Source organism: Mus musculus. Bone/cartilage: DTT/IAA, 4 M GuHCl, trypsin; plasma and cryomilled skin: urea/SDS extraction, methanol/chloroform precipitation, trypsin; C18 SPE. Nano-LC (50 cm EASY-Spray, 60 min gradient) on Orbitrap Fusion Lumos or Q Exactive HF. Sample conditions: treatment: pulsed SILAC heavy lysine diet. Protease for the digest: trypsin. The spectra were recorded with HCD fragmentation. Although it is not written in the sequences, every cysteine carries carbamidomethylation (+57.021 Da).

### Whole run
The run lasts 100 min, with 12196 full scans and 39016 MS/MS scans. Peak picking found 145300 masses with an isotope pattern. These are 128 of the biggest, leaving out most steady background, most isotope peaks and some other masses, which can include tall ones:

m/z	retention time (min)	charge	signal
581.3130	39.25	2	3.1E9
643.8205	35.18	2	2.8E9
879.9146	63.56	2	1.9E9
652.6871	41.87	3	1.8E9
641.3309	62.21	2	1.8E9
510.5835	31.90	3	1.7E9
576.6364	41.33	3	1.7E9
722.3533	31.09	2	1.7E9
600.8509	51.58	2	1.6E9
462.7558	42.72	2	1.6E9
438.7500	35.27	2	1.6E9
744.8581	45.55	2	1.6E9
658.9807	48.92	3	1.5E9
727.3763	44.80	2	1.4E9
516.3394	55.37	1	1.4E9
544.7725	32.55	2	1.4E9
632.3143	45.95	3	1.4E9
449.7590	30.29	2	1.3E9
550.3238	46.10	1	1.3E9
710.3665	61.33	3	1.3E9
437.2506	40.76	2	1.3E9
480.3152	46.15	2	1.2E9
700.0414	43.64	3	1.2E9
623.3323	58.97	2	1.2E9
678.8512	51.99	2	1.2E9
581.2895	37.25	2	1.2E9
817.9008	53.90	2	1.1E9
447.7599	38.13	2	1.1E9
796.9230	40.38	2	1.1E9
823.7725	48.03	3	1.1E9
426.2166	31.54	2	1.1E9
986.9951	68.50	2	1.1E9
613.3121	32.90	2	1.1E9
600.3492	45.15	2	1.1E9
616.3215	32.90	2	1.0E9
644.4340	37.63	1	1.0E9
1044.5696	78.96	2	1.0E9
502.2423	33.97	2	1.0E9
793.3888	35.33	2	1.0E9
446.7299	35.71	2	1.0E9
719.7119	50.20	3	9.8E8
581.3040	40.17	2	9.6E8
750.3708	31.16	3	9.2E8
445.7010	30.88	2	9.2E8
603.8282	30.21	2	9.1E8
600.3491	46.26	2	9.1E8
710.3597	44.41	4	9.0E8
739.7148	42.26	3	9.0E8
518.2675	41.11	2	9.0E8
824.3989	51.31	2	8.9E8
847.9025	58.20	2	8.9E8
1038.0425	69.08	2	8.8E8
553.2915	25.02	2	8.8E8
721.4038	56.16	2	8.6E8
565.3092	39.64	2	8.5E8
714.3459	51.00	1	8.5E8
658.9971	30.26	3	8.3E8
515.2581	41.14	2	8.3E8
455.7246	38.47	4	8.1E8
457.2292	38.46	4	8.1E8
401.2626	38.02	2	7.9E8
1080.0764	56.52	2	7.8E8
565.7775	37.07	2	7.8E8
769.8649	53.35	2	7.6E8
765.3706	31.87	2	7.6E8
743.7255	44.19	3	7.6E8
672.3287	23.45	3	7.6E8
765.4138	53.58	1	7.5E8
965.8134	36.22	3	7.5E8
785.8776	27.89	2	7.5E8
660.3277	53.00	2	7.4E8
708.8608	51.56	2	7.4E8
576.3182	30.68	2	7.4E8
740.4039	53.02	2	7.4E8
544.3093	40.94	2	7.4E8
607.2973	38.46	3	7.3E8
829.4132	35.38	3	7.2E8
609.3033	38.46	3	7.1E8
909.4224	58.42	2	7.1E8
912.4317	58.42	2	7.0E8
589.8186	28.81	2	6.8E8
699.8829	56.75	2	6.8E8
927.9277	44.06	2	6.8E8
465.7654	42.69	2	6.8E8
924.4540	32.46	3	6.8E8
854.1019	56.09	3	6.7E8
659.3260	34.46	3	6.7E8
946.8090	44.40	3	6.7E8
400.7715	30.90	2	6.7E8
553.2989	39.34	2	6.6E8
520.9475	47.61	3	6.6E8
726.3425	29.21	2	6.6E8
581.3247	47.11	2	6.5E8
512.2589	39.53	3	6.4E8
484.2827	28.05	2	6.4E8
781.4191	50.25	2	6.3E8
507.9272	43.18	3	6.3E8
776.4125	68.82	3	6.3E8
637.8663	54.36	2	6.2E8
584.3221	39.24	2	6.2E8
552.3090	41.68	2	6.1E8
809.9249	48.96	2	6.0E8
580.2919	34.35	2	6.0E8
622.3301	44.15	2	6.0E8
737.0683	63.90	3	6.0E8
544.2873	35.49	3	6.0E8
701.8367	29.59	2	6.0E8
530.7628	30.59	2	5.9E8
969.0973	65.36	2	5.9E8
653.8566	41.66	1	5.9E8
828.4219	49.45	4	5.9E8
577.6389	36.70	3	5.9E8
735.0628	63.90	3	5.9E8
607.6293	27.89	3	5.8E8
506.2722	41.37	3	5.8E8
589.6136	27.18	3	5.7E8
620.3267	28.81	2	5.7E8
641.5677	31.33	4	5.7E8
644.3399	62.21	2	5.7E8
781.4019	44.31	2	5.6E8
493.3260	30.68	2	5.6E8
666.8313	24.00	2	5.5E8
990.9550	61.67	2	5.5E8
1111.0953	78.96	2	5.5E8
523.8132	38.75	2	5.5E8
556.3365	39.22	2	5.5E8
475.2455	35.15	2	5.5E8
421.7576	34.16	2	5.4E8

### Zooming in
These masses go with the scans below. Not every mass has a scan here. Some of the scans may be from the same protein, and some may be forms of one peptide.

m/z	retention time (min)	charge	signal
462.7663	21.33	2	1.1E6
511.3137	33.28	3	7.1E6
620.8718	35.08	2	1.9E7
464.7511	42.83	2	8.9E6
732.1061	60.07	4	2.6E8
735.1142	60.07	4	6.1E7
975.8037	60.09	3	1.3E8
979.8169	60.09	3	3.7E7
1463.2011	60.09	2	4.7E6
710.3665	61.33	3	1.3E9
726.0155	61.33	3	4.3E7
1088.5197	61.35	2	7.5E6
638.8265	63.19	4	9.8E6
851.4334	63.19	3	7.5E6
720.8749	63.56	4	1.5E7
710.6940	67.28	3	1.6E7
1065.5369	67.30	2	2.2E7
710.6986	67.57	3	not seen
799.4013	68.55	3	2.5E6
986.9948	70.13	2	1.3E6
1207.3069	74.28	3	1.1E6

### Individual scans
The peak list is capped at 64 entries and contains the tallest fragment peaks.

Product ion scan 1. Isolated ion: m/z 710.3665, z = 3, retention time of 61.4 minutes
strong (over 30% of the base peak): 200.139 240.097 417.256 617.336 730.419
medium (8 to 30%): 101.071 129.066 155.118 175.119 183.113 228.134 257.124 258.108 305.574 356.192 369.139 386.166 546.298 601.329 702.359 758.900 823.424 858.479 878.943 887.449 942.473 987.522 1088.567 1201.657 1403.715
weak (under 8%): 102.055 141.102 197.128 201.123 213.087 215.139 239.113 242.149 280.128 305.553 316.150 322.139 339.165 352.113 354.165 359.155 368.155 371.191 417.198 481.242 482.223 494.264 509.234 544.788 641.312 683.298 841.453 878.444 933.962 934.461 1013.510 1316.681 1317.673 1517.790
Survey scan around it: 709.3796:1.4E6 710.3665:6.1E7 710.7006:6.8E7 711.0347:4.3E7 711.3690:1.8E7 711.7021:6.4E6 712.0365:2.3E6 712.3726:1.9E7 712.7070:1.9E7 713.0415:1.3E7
Peak labels: y1 at 175.119 | y4 at 417.256 | y5 at 546.298 | y6 at 617.336 | y7 at 730.419 | y8 at 858.479 | y9 at 987.522 | y9++ at 494.264 | y10 at 1088.567 | y10++ at 544.788 | y11 at 1201.657 | y11++ at 601.329 | y12 at 1316.681 | y13 at 1403.715 | y13++ at 702.359 | y14++ at 758.900 | y15++ at 823.424 | y16++ at 887.449 | b2 at 228.134 | b3 at 356.192 | y8-NH3 at 841.453 | y16-H2O++ at 878.444 | y16-NH3++ at 878.943 | y17-H2O++ at 942.473 | b3-NH3 at 339.165 | a2 at 200.139 | internal IS-H2O at 183.113 | internal LT-H2O at 197.128 | internal IS at 201.123 | internal LT at 215.139 | internal QE-H2O at 240.097 | internal LQ at 242.149 | internal QQ at 257.124 | internal QE at 258.108 | internal ISD at 316.150 | internal TEQ at 359.155 | internal QQE-H2O at 368.155 | internal QEI at 371.191 | internal QQE at 386.166 | internal SDLT at 417.198 | Q immonium at 101.071 | E immonium at 102.055
Call: NLQQEISDLTEQIAEGGKR
Confidence in the match: 0.99

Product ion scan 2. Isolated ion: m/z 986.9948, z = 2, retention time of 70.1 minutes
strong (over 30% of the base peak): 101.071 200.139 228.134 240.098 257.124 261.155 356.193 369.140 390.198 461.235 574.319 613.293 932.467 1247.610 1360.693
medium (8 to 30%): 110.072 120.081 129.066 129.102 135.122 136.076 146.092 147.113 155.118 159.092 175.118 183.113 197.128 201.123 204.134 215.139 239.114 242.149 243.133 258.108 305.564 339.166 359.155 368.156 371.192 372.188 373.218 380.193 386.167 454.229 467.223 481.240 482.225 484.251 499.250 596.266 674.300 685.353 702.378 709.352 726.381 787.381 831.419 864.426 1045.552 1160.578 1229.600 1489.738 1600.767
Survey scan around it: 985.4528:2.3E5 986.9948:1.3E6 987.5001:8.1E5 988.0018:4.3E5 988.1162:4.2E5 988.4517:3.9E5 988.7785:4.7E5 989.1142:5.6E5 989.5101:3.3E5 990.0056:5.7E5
Relative to scan 1, the neutral mass is about 156.10 Da lighter. Shared peaks include that scan's b2 and b3. Moved by the same mass: that scan's y4 to 261.155 (y3 here), y5 to 390.198 (y4 here), y6 to 461.235 (y5 here), y7 to 574.319 (y6 here), y8 to 702.378 (y7 here).
Peak labels: y1 at 147.113 | y2 at 204.134 | y3 at 261.155 | y4 at 390.198 | y5 at 461.235 | y6 at 574.319 | y7 at 702.378 | y8 at 831.419 | y9 at 932.467 | y10 at 1045.552 | y11 at 1160.578 | y12 at 1247.610 | y13 at 1360.693 | y14 at 1489.738 | b2 at 228.134 | b3 at 356.193 | b4 at 484.251 | b5 at 613.293 | b6 at 726.381 | y1-H2O at 129.102 | y4-H2O at 372.188 | y7-NH3 at 685.353 | y12-H2O at 1229.600 | y15-NH3 at 1600.767 | y16-H2O++ at 864.426 | b3-NH3 at 339.166 | b4-NH3 at 467.223 | b5-NH3 at 596.266 | b6-NH3 at 709.352 | a2 at 200.139 | internal IS-H2O at 183.113 | internal LT-H2O at 197.128 | internal IS at 201.123 | internal LT at 215.139 | internal QE-H2O at 240.098 | internal LQ at 242.149 | internal EI at 243.133 | internal QQ at 257.124 | internal QE at 258.108 | internal TEQ at 359.155 | internal QQE-H2O at 368.156 | internal QEI at 371.192 | internal QQE at 386.167 | internal LQQE at 499.250 | Q immonium at 101.071
Call: NLQQEISDLTEQIAEGGK
Confidence in the match: 0.99

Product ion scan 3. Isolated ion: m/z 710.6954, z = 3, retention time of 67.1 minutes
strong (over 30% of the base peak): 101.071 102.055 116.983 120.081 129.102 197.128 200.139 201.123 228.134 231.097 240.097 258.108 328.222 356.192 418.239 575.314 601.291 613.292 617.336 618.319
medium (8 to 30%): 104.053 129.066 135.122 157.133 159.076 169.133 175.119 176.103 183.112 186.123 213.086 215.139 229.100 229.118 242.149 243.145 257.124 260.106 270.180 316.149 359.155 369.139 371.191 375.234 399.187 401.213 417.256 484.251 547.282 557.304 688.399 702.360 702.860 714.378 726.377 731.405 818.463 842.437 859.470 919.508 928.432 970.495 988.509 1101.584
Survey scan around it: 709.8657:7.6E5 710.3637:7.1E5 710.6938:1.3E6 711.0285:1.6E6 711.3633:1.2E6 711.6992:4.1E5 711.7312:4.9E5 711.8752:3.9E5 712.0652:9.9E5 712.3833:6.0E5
Relative to scan 1, this peptide measures about 0.99 Da heavier. Recurring here: scan 1's b2 and b3. Shifted by that mass: scan 1's y1 to 176.103, y4 to 418.239, y5 to 547.282, y6 to 618.319, y7 to 731.405.
Peak labels: y1 at 176.103 | y4 at 418.239 | y5 at 547.282 | y6 at 618.319 | y7 at 731.405 | y8 at 859.470 | y9 at 988.509 | b2 at 228.134 | b3 at 356.192 | b4 at 484.251 | b5 at 613.292 | b6 at 726.377 | b8 at 928.432 | y1-NH3 at 159.076 | y4-NH3 at 401.213 | y6-NH3 at 601.291 | y7-NH3 at 714.378 | y8-NH3 at 842.437 | y9-H2O at 970.495 | a2 at 200.139 | internal AEG-H2O at 240.097 | internal GGK at 243.145 | internal AEG at 258.108 | internal ISD at 316.149 | internal TEQ at 359.155 | internal QEI at 371.191 | Q immonium at 101.071 | E immonium at 102.055
Call: NLQQEISDLTEQIAEGGKR[+0.9840]
Confidence in the match: 0.90

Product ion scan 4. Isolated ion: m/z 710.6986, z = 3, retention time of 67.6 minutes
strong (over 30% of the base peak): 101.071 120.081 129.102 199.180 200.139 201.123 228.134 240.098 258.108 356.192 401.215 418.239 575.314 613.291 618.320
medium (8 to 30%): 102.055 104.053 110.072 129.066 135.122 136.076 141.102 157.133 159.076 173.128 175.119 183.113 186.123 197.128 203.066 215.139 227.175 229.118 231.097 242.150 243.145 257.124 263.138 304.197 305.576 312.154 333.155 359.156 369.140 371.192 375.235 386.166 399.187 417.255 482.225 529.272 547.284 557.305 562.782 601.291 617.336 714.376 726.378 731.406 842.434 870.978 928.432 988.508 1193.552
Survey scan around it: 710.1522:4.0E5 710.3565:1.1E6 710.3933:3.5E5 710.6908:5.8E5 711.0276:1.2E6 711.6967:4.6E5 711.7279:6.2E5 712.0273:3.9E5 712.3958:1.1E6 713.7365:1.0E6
The same precursor as scan 3 and at about the same time. Shared peaks include scan 3's b5, b6, b8, y4, y5, y6, y7 and y9.
Peak labels: y2 at 304.197 | y4 at 418.239 | y5 at 547.284 | y6 at 618.320 | y7 at 731.406 | y9 at 988.508 | b2 at 228.134 | b3 at 356.192 | b5 at 613.291 | b6 at 726.378 | b8 at 928.432 | y1-NH3 at 159.076 | y4-NH3 at 401.215 | y5-H2O at 529.272 | y6-NH3 at 601.291 | y7-NH3 at 714.376 | y8-NH3 at 842.434 | a2 at 200.139 | internal AEG-H2O at 240.098 | internal GGK at 243.145 | internal AEG at 258.108 | internal TEQ at 359.156 | internal QEI at 371.192 | internal QQE at 386.166 | Q immonium at 101.071 | E immonium at 102.055
Call: NLQQEISDLTEQIAEGGKR[+0.9840]
Confidence in the match: 0.90

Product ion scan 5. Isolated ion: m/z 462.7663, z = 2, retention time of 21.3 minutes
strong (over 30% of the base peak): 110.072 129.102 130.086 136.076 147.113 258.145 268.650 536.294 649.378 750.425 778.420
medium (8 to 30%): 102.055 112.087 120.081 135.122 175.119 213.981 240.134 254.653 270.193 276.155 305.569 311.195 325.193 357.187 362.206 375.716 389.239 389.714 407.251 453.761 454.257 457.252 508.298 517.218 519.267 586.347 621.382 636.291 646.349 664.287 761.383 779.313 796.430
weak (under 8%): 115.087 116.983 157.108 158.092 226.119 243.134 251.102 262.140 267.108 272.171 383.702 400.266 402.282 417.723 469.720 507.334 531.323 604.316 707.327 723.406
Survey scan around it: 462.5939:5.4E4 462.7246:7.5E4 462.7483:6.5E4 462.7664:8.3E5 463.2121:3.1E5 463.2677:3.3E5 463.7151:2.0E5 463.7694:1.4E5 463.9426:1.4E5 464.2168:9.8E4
Peak labels: y1 at 147.113 | y2 at 276.155 | y3 at 389.239 | b2 at 270.193 | b3 at 407.251 | b4 at 536.294 | b4++ at 268.650 | b5 at 649.378 | b5++ at 325.193 | b6 at 778.420 | b6++ at 389.714 | y1-H2O at 129.102 | y1-NH3 at 130.086 | y2-H2O at 258.145 | b4-NH3 at 519.267 | a4 at 508.298 | a5 at 621.382 | a6 at 750.425 | precursor-H2O++ at 453.761 | precursor-NH3++ at 454.257 | internal EL at 243.134 | internal HE at 267.108 | E immonium at 102.055 | H immonium at 110.072 | R-NH3 immonium at 112.087
Call: RIHELEK
Confidence in the match: 0.98
Looks chimeric with: RAECFDK/2 at m/z 463.21, with y2 at 262.140 | b3 at 357.187 | b4 at 517.218 | b5 at 664.287 | b6 at 779.313

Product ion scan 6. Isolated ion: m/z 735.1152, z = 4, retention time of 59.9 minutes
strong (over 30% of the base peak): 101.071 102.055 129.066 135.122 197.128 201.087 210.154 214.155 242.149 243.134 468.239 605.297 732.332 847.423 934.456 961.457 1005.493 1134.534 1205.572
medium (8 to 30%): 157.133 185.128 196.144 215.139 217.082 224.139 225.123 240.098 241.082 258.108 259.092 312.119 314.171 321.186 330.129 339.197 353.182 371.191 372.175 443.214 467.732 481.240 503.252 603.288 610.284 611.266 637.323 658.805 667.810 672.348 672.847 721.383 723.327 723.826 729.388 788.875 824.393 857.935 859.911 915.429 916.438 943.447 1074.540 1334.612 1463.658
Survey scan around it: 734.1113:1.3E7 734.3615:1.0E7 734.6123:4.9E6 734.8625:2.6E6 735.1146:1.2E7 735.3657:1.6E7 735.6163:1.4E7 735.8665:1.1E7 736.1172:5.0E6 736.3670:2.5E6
Peak labels: y2 at 210.154 | y3 at 339.197 | y4 at 468.239 | y5 at 605.297 | y7 at 847.423 | y8 at 934.456 | y8++ at 467.732 | y9 at 1005.493 | y9++ at 503.252 | y10 at 1134.534 | y11 at 1205.572 | y11++ at 603.288 | y12 at 1334.612 | y12++ at 667.810 | y13 at 1463.658 | y13++ at 732.332 | y14++ at 788.875 | y15++ at 824.393 | y16++ at 859.911 | b2 at 242.149 | b3 at 371.191 | y1-H2O at 135.122 | y3-H2O at 321.186 | y8-H2O at 916.438 | y12-H2O++ at 658.805 | y13-H2O++ at 723.327 | y17-NH3++ at 915.429 | b2-H2O at 224.139 | b2-NH3 at 225.123 | b3-H2O at 353.182 | b4-H2O at 481.240 | b5-H2O at 610.284 | b5-NH3 at 611.266 | b8-NH3 at 961.457 | b9-NH3 at 1074.540 | b11-NH3++ at 637.323 | b12-H2O++ at 672.348 | b13-NH3++ at 729.388 | b15-H2O++ at 857.935 | a1 at 101.071 | a2 at 214.155 | internal AL-CO at 157.133 | internal AL at 185.128 | internal EA at 201.087 | internal IE-CO at 215.139 | internal SE at 217.082 | internal EQ-H2O at 240.098 | internal EE-H2O at 241.082 | internal IE at 243.134 | internal EQ at 258.108 | internal EE at 259.092 | internal EEA-H2O at 312.119 | internal ALE at 314.171 | internal EEA at 330.129 | internal LEE at 372.175 | internal ALEE at 443.214 | E immonium at 102.055 | b12-H2O++ isotope at 672.847 | y13-H2O++ isotope at 723.826
Call: QIEQEK[+6.0201]SELQAALEEAEASLEHEEGK[+6.0201]
Confidence in the match: 0.99

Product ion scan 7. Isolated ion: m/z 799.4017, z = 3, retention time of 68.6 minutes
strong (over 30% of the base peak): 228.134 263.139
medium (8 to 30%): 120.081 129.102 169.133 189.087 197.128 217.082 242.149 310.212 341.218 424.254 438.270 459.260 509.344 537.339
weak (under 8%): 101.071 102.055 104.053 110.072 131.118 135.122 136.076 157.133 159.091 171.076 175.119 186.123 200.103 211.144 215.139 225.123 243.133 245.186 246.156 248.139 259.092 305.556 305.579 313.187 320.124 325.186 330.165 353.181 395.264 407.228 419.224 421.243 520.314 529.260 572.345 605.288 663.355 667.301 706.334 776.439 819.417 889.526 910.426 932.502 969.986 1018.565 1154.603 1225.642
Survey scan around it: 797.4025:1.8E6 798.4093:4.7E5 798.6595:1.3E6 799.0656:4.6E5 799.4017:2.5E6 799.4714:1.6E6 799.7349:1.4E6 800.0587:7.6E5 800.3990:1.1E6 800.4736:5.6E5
Peak labels: y2 at 245.186 | y10 at 1154.603 | y11 at 1225.642 | y18++ at 969.986 | b2 at 217.082 | b3 at 330.165 | b5 at 529.260 | b17-H2O++ at 910.426 | a2 at 189.087 | Q immonium at 101.071 | E immonium at 102.055 | H immonium at 110.072
Call: SELQAALEEAEASLEHEEGKIL
Confidence in the match: 0.85
Other contenders: another sequence or form (0.15)

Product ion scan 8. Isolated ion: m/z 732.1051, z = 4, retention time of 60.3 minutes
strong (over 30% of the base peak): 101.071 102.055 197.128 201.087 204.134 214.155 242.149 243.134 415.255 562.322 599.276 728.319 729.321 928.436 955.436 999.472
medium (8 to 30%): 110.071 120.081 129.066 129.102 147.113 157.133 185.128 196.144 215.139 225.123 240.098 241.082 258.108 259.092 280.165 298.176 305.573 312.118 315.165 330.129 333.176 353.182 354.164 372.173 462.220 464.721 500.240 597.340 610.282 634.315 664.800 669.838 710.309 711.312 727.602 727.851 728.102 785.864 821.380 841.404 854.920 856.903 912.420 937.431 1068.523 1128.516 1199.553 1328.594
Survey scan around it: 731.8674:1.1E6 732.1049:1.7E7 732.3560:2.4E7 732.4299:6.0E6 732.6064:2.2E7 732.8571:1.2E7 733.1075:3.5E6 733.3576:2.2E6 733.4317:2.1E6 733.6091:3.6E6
Peak labels: y1 at 147.113 | y2 at 204.134 | y3 at 333.176 | y4 at 462.220 | y5 at 599.276 | y6 at 728.319 | y7 at 841.404 | y8 at 928.436 | y8++ at 464.721 | y9 at 999.472 | y9++ at 500.240 | y10 at 1128.516 | y11 at 1199.553 | y12 at 1328.594 | y12++ at 664.800 | y13++ at 729.321 | y14++ at 785.864 | y15++ at 821.380 | y16++ at 856.903 | b2 at 242.149 | y1-H2O at 129.102 | y3-H2O at 315.165 | y6-H2O at 710.309 | y17-NH3++ at 912.420 | b2-NH3 at 225.123 | b3-H2O at 353.182 | b3-NH3 at 354.164 | b5-H2O at 610.282 | b8-NH3 at 955.436 | b9-NH3 at 1068.523 | b11-NH3++ at 634.315 | b15-H2O++ at 854.920 | a1 at 101.071 | a2 at 214.155 | precursor-H2O++++ at 727.602 | precursor-NH3++++ at 727.851 | internal AL-CO at 157.133 | internal AL at 185.128 | internal EA at 201.087 | internal IE-CO at 215.139 | internal EQ-H2O at 240.098 | internal EE-H2O at 241.082 | internal IE at 243.134 | internal EQ at 258.108 | internal EE at 259.092 | internal EEA-H2O at 312.118 | internal EEA at 330.129 | E immonium at 102.055 | H immonium at 110.071 | precursor-NH3++++ isotope at 728.102
Call: QIEQEKSELQAALEEAEASLEHEEGK
Confidence in the match: 0.99

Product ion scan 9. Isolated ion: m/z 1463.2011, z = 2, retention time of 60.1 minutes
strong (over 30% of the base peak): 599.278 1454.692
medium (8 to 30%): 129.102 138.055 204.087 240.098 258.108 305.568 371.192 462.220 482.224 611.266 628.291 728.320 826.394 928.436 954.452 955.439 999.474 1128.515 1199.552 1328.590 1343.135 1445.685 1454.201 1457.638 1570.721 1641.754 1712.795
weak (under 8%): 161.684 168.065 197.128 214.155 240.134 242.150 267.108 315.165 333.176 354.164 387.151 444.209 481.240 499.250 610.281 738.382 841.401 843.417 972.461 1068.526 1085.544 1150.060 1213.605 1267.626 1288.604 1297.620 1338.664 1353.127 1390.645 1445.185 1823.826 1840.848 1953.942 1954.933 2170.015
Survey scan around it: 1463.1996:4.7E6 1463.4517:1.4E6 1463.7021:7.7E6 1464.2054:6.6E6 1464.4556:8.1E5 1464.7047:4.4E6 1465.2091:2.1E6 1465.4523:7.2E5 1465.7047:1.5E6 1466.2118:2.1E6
The same neutral mass as scan 8, in a different charge state and at about the same time. The peaks in common include scan 8's y5, y6, y7, y8, y9, y10, y11 and y12.
Peak labels: y3 at 333.176 | y4 at 462.220 | y5 at 599.278 | y6 at 728.320 | y7 at 841.401 | y8 at 928.436 | y9 at 999.474 | y10 at 1128.515 | y11 at 1199.552 | y12 at 1328.590 | y13 at 1457.638 | y14 at 1570.721 | y15 at 1641.754 | y16 at 1712.795 | y17 at 1840.848 | y18 at 1953.942 | y20 at 2170.015 | b2 at 242.150 | b3 at 371.192 | b4 at 499.250 | b5 at 628.291 | b7 at 843.417 | b8 at 972.461 | b9 at 1085.544 | b10 at 1213.605 | y1-H2O at 129.102 | y3-H2O at 315.165 | y4-H2O at 444.209 | y17-NH3 at 1823.826 | y25-NH3++ at 1390.645 | b3-NH3 at 354.164 | b4-H2O at 481.240 | b4-NH3 at 482.224 | b5-H2O at 610.281 | b5-NH3 at 611.266 | b6-H2O at 738.382 | b7-NH3 at 826.394 | b8-H2O at 954.452 | b8-NH3 at 955.439 | b9-NH3 at 1068.526 | b11-NH3 at 1267.626 | b23-NH3++ at 1288.604 | b24-NH3++ at 1353.127 | a2 at 214.155 | precursor-H2O++ at 1454.201 | precursor-NH3++ at 1454.692 | internal EQ-H2O at 240.098 | internal EQ at 258.108 | internal EH at 267.108 | internal EQE at 387.151 | y18 isotope at 1954.933
Call: QIEQEKSELQAALEEAEASLEHEEGK
Confidence in the match: 0.99

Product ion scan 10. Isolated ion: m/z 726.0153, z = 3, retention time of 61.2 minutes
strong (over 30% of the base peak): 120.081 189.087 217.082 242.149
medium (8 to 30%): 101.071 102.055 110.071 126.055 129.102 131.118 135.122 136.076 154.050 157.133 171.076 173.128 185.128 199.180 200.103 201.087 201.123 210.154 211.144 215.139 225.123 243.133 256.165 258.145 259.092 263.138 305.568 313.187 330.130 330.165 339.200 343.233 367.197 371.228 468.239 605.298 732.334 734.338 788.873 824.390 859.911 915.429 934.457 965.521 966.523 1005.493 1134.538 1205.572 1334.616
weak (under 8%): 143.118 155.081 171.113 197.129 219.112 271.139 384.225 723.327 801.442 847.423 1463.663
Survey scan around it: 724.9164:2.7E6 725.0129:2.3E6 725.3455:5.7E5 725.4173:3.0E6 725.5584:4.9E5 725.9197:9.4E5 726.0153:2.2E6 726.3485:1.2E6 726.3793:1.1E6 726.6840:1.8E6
Compared with scan 6, this peptide measures about 761.41 Da lighter. Shared peaks include that scan's y10, y11, y12, y13, y13++, y14++, y15++ and y16++.
Peak labels: y2 at 210.154 | y3 at 339.200 | y4 at 468.239 | y5 at 605.298 | y6 at 734.338 | y7 at 847.423 | y8 at 934.457 | y9 at 1005.493 | y10 at 1134.538 | y11 at 1205.572 | y12 at 1334.616 | y13 at 1463.663 | y13++ at 732.334 | y14++ at 788.873 | y15++ at 824.390 | y16++ at 859.911 | b2 at 217.082 | b3 at 330.165 | y1-H2O at 135.122 | y13-H2O++ at 723.327 | y17-NH3++ at 915.429 | a2 at 189.087 | internal AL-CO at 157.133 | internal SL-CO at 173.128 | internal AL at 185.128 | internal QA at 200.103 | internal EA at 201.087 | internal SL at 201.123 | internal EL-CO at 215.139 | internal EL-H2O at 225.123 | internal LQ at 242.149 | internal EL at 243.133 | internal AAL at 256.165 | internal EE at 259.092 | internal QAA at 271.139 | internal LQA at 313.187 | internal EEA at 330.130 | internal LQAA at 384.225 | Q immonium at 101.071 | E immonium at 102.055 | H immonium at 110.071
Call: SELQAALEEAEASLEHEEGK[+6.0201]
Confidence in the match: 0.99

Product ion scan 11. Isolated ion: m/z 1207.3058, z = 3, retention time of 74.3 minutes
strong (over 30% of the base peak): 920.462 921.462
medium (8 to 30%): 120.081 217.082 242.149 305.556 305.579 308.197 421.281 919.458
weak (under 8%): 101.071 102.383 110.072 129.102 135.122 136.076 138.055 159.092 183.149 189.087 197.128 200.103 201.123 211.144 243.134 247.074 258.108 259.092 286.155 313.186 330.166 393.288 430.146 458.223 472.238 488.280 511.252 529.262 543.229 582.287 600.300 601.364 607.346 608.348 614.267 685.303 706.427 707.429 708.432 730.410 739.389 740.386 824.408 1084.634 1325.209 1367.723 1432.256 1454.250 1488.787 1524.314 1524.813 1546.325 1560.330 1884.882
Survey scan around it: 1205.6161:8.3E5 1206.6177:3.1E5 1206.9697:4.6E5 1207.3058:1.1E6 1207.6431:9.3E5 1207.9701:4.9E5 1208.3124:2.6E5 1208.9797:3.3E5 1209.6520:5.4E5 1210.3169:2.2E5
Peak labels: y4 at 488.280 | y5 at 601.364 | y6 at 730.410 | y9 at 1084.634 | b2 at 217.082 | b3 at 330.166 | b4 at 458.223 | b5 at 529.262 | b6 at 600.300 | y1-H2O at 129.102 | b5-H2O at 511.252 | b6-H2O at 582.287 | b8-H2O at 824.408 | a2 at 189.087 | Q immonium at 101.071 | H immonium at 110.072
Call: SELQAALEEAEASLEHEEGKILRIQLELNQVK with an M+2 precursor
Confidence in the match: 0.90

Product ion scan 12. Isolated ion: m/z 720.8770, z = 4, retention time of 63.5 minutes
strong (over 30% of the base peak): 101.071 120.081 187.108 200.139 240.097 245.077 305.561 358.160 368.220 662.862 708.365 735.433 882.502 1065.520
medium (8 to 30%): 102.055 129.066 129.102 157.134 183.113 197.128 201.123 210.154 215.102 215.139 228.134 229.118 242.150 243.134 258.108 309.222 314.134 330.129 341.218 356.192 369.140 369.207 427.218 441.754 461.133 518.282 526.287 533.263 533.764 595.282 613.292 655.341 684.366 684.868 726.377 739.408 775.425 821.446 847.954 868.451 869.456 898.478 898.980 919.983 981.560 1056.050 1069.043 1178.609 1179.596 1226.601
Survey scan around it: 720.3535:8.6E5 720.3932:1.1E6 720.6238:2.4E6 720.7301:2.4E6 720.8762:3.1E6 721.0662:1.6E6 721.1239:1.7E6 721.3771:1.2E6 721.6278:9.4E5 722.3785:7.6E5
Peak labels: y4 at 518.282 | y5 at 655.341 | y15++ at 869.456 | y16++ at 919.983 | b2 at 228.134 | b3 at 356.192 | b5 at 613.292 | b6 at 726.377 | y1-H2O at 129.102 | y19-NH3++ at 1069.043 | b5-H2O at 595.282 | b6-H2O at 708.365 | a2 at 200.139 | Q immonium at 101.071 | E immonium at 102.055
Call: NLQQEISDLTEQ[+0.9840]IAEGGKRIHELEK with an M+1 precursor
Confidence in the match: 0.80
Other contenders: another sequence or form (0.20)

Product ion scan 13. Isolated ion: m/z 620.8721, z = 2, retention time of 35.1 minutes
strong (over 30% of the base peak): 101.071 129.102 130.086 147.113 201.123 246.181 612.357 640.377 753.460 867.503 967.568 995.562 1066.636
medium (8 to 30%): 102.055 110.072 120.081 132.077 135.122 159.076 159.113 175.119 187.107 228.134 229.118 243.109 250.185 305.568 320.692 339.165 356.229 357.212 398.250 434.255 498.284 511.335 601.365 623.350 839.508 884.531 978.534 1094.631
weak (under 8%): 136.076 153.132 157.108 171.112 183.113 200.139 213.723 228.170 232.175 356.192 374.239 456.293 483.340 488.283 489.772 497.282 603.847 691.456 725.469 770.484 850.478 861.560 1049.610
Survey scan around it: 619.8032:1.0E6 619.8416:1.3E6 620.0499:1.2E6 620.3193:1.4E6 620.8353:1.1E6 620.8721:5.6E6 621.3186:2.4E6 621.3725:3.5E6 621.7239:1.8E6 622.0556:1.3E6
Peak labels: y1 at 147.113 | y2 at 246.181 | y3 at 374.239 | y4 at 488.283 | y5 at 601.365 | b3 at 398.250 | b4 at 511.335 | b5 at 640.377 | b5++ at 320.692 | b6 at 753.460 | b7 at 867.503 | b7++ at 434.255 | b8 at 995.562 | b8++ at 498.284 | b9 at 1094.631 | y1-H2O at 129.102 | y1-NH3 at 130.086 | y2-H2O at 228.170 | y3-H2O at 356.229 | y3-NH3 at 357.212 | b5-NH3 at 623.350 | b7-NH3 at 850.478 | b8-NH3 at 978.534 | b8-NH3++ at 489.772 | a4 at 483.340 | a6 at 725.469 | a7 at 839.508 | a8 at 967.568 | a9 at 1066.636 | precursor-NH3++ at 612.357 | internal LN-CO at 200.139 | internal LN at 228.134 | internal NQ at 243.109 | internal LNQ at 356.192 | Q immonium at 101.071 | E immonium at 102.055
Call: RIQLELNQVK
Confidence in the match: 0.99

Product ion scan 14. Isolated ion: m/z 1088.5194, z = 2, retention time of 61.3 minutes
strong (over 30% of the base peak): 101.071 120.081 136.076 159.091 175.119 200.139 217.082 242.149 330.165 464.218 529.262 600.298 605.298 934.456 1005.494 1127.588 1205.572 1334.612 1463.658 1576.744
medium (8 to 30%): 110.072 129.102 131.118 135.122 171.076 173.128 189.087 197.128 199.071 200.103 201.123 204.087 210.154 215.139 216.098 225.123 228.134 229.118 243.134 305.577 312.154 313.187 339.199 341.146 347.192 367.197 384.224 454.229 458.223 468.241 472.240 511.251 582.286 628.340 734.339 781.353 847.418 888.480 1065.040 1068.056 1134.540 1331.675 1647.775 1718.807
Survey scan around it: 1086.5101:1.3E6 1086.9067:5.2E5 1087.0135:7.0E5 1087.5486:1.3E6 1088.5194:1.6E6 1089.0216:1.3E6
The same neutral mass as scan 10, at another charge and at about the same time. Recurring here: scan 10's y6, y7, y8, y9, y10, y11, y12 and y13.
Peak labels: y2 at 210.154 | y3 at 339.199 | y4 at 468.241 | y5 at 605.298 | y6 at 734.339 | y7 at 847.418 | y8 at 934.456 | y9 at 1005.494 | y10 at 1134.540 | y11 at 1205.572 | y12 at 1334.612 | y13 at 1463.658 | y14 at 1576.744 | y15 at 1647.775 | y16 at 1718.807 | b2 at 217.082 | b3 at 330.165 | b4 at 458.223 | b5 at 529.262 | b6 at 600.298 | y1-H2O at 135.122 | b2-H2O at 199.071 | b3-H2O at 312.154 | b5-H2O at 511.251 | b6-H2O at 582.286 | a2 at 189.087 | internal SL-CO at 173.128 | internal QA at 200.103 | internal SL at 201.123 | internal EL-CO at 215.139 | internal EL-H2O at 225.123 | internal LQ at 242.149 | internal EL at 243.134 | internal LQA at 313.187 | internal LQAA at 384.224 | Q immonium at 101.071 | H immonium at 110.072
Call: SELQAALEEAEASLEHEEGK[+6.0201]
Confidence in the match: 0.99

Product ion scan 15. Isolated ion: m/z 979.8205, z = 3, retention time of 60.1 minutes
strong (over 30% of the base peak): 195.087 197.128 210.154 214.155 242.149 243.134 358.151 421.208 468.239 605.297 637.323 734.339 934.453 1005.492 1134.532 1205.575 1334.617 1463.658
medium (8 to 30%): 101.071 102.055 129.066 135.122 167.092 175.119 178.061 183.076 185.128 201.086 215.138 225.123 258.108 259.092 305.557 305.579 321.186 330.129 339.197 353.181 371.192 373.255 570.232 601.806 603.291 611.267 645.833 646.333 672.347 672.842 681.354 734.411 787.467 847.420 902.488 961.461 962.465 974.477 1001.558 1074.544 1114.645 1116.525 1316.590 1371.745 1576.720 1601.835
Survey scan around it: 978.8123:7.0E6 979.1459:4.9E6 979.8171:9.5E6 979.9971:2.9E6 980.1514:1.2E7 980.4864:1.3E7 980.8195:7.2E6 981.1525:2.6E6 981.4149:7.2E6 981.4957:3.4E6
The same neutral mass as scan 6, in a different charge state and at about the same time. Shared peaks include scan 6's y7, y8, y9, y10, y11, y11++, y12 and y13.
Peak labels: y2 at 210.154 | y3 at 339.197 | y4 at 468.239 | y5 at 605.297 | y6 at 734.339 | y7 at 847.420 | y8 at 934.453 | y9 at 1005.492 | y10 at 1134.532 | y11 at 1205.575 | y11++ at 603.291 | y12 at 1334.617 | y13 at 1463.658 | b2 at 242.149 | b3 at 371.192 | b11++ at 645.833 | b12++ at 681.354 | y1-H2O at 135.122 | y3-H2O at 321.186 | y10-H2O at 1116.525 | y12-H2O at 1316.590 | b2-NH3 at 225.123 | b3-H2O at 353.181 | b5-NH3 at 611.267 | b8-NH3 at 961.461 | b9-NH3 at 1074.544 | b10-NH3++ at 601.806 | b11-NH3++ at 637.323 | b12-H2O++ at 672.347 | b12-NH3++ at 672.842 | a1 at 101.071 | a2 at 214.155 | internal EA-H2O at 183.076 | internal AL at 185.128 | internal EA at 201.086 | internal IE-CO at 215.138 | internal IE at 243.134 | internal EQ at 258.108 | internal EE at 259.092 | internal EEA at 330.129 | E immonium at 102.055 | b11++ isotope at 646.333 | b8-NH3 isotope at 962.465
Call: QIEQEK[+6.0201]SELQAALEEAEASLEHEEGK[+6.0201]
Confidence in the match: 0.99

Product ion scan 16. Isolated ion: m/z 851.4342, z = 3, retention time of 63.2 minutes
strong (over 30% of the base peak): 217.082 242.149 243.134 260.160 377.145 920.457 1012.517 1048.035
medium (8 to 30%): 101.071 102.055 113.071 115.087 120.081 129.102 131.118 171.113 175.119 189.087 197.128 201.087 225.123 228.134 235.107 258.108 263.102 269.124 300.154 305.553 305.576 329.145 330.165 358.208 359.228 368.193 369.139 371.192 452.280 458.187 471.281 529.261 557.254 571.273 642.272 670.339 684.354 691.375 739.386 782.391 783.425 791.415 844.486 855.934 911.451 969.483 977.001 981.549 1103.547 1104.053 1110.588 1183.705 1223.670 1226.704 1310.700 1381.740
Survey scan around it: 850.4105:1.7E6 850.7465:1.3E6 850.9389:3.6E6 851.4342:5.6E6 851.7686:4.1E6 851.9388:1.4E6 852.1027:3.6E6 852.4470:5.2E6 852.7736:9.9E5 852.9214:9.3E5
Compared with scan 7, the neutral mass is about 156.10 Da heavier. Recurring here: scan 7's b2, b3 and b5. Shifted by that mass, divided by the ion's charge: that scan's y10 to 1310.700 (y11 here), y11 to 1381.740 (y12 here), y18++ to 1048.035 (y19++ here).
Peak labels: y1 at 175.119 | y7 at 844.486 | y8 at 981.549 | y9 at 1110.588 | y10 at 1223.670 | y11 at 1310.700 | y12 at 1381.740 | y12++ at 691.375 | y14++ at 791.415 | y15++ at 855.934 | y16++ at 920.457 | y17++ at 977.001 | y18++ at 1012.517 | y19++ at 1048.035 | b2 at 217.082 | b3 at 330.165 | b5 at 529.261 | y16-H2O++ at 911.451 | y20-NH3++ at 1103.547 | a2 at 189.087 | internal ELQ at 371.192 | Q immonium at 101.071 | E immonium at 102.055 | y20-NH3++ isotope at 1104.053
Call: SELQAALEEAEASLEHEEGKILR
Confidence in the match: 0.99

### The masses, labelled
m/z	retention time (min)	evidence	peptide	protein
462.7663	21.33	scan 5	RIHELEK	Myh1 (or a close relative)
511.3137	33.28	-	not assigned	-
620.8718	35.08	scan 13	RIQLELNQVK	Myh1 (or a close relative)
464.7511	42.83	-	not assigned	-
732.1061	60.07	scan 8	QIEQEKSELQAALEEAEASLEHEEGK	Myh1
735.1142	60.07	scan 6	QIEQEK[+6.0201]SELQAALEEAEASLEHEEGK[+6.0201]	Myh1
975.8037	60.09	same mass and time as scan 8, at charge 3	QIEQEKSELQAALEEAEASLEHEEGK	Myh1
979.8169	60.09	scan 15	QIEQEK[+6.0201]SELQAALEEAEASLEHEEGK[+6.0201]	Myh1
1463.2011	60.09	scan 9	QIEQEKSELQAALEEAEASLEHEEGK	Myh1
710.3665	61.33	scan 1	NLQQEISDLTEQIAEGGKR	Myh1 (or a close relative)
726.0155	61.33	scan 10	SELQAALEEAEASLEHEEGK[+6.0201]	Myh1
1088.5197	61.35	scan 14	SELQAALEEAEASLEHEEGK[+6.0201]	Myh1
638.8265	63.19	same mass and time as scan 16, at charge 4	SELQAALEEAEASLEHEEGKILR	Myh1
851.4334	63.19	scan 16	SELQAALEEAEASLEHEEGKILR	Myh1
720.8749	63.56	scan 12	NLQQEISDLTEQ[+0.9840]IAEGGKRIHELEK with an M+1 precursor (uncertain)	Myh1 (or a close relative), if the peptide is right
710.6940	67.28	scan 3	NLQQEISDLTEQIAEGGKR[+0.9840]	Myh1 (or a close relative)
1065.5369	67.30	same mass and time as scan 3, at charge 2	NLQQEISDLTEQIAEGGKR[+0.9840]	Myh1 (or a close relative)
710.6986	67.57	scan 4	NLQQEISDLTEQIAEGGKR[+0.9840]	Myh1 (or a close relative)
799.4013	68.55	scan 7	SELQAALEEAEASLEHEEGKIL	Myh1
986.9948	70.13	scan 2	NLQQEISDLTEQIAEGGK	Myh1 (or a close relative)
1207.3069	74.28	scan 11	SELQAALEEAEASLEHEEGKILRIQLELNQVK with an M+2 precursor	Myh1

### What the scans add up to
- Scans 1, 2, 3, 4, 5, 6, 7, 8, 9, 10, 11, 13, 14, 15 and 16: 9 peptides of Myosin-1 (Myh1, Q5SX40). These scans cover residues 1511-1535 and 1539-1576 of its 1942 residues. 4 of the peptides could also come from a close relative. Scan 12 may belong here too.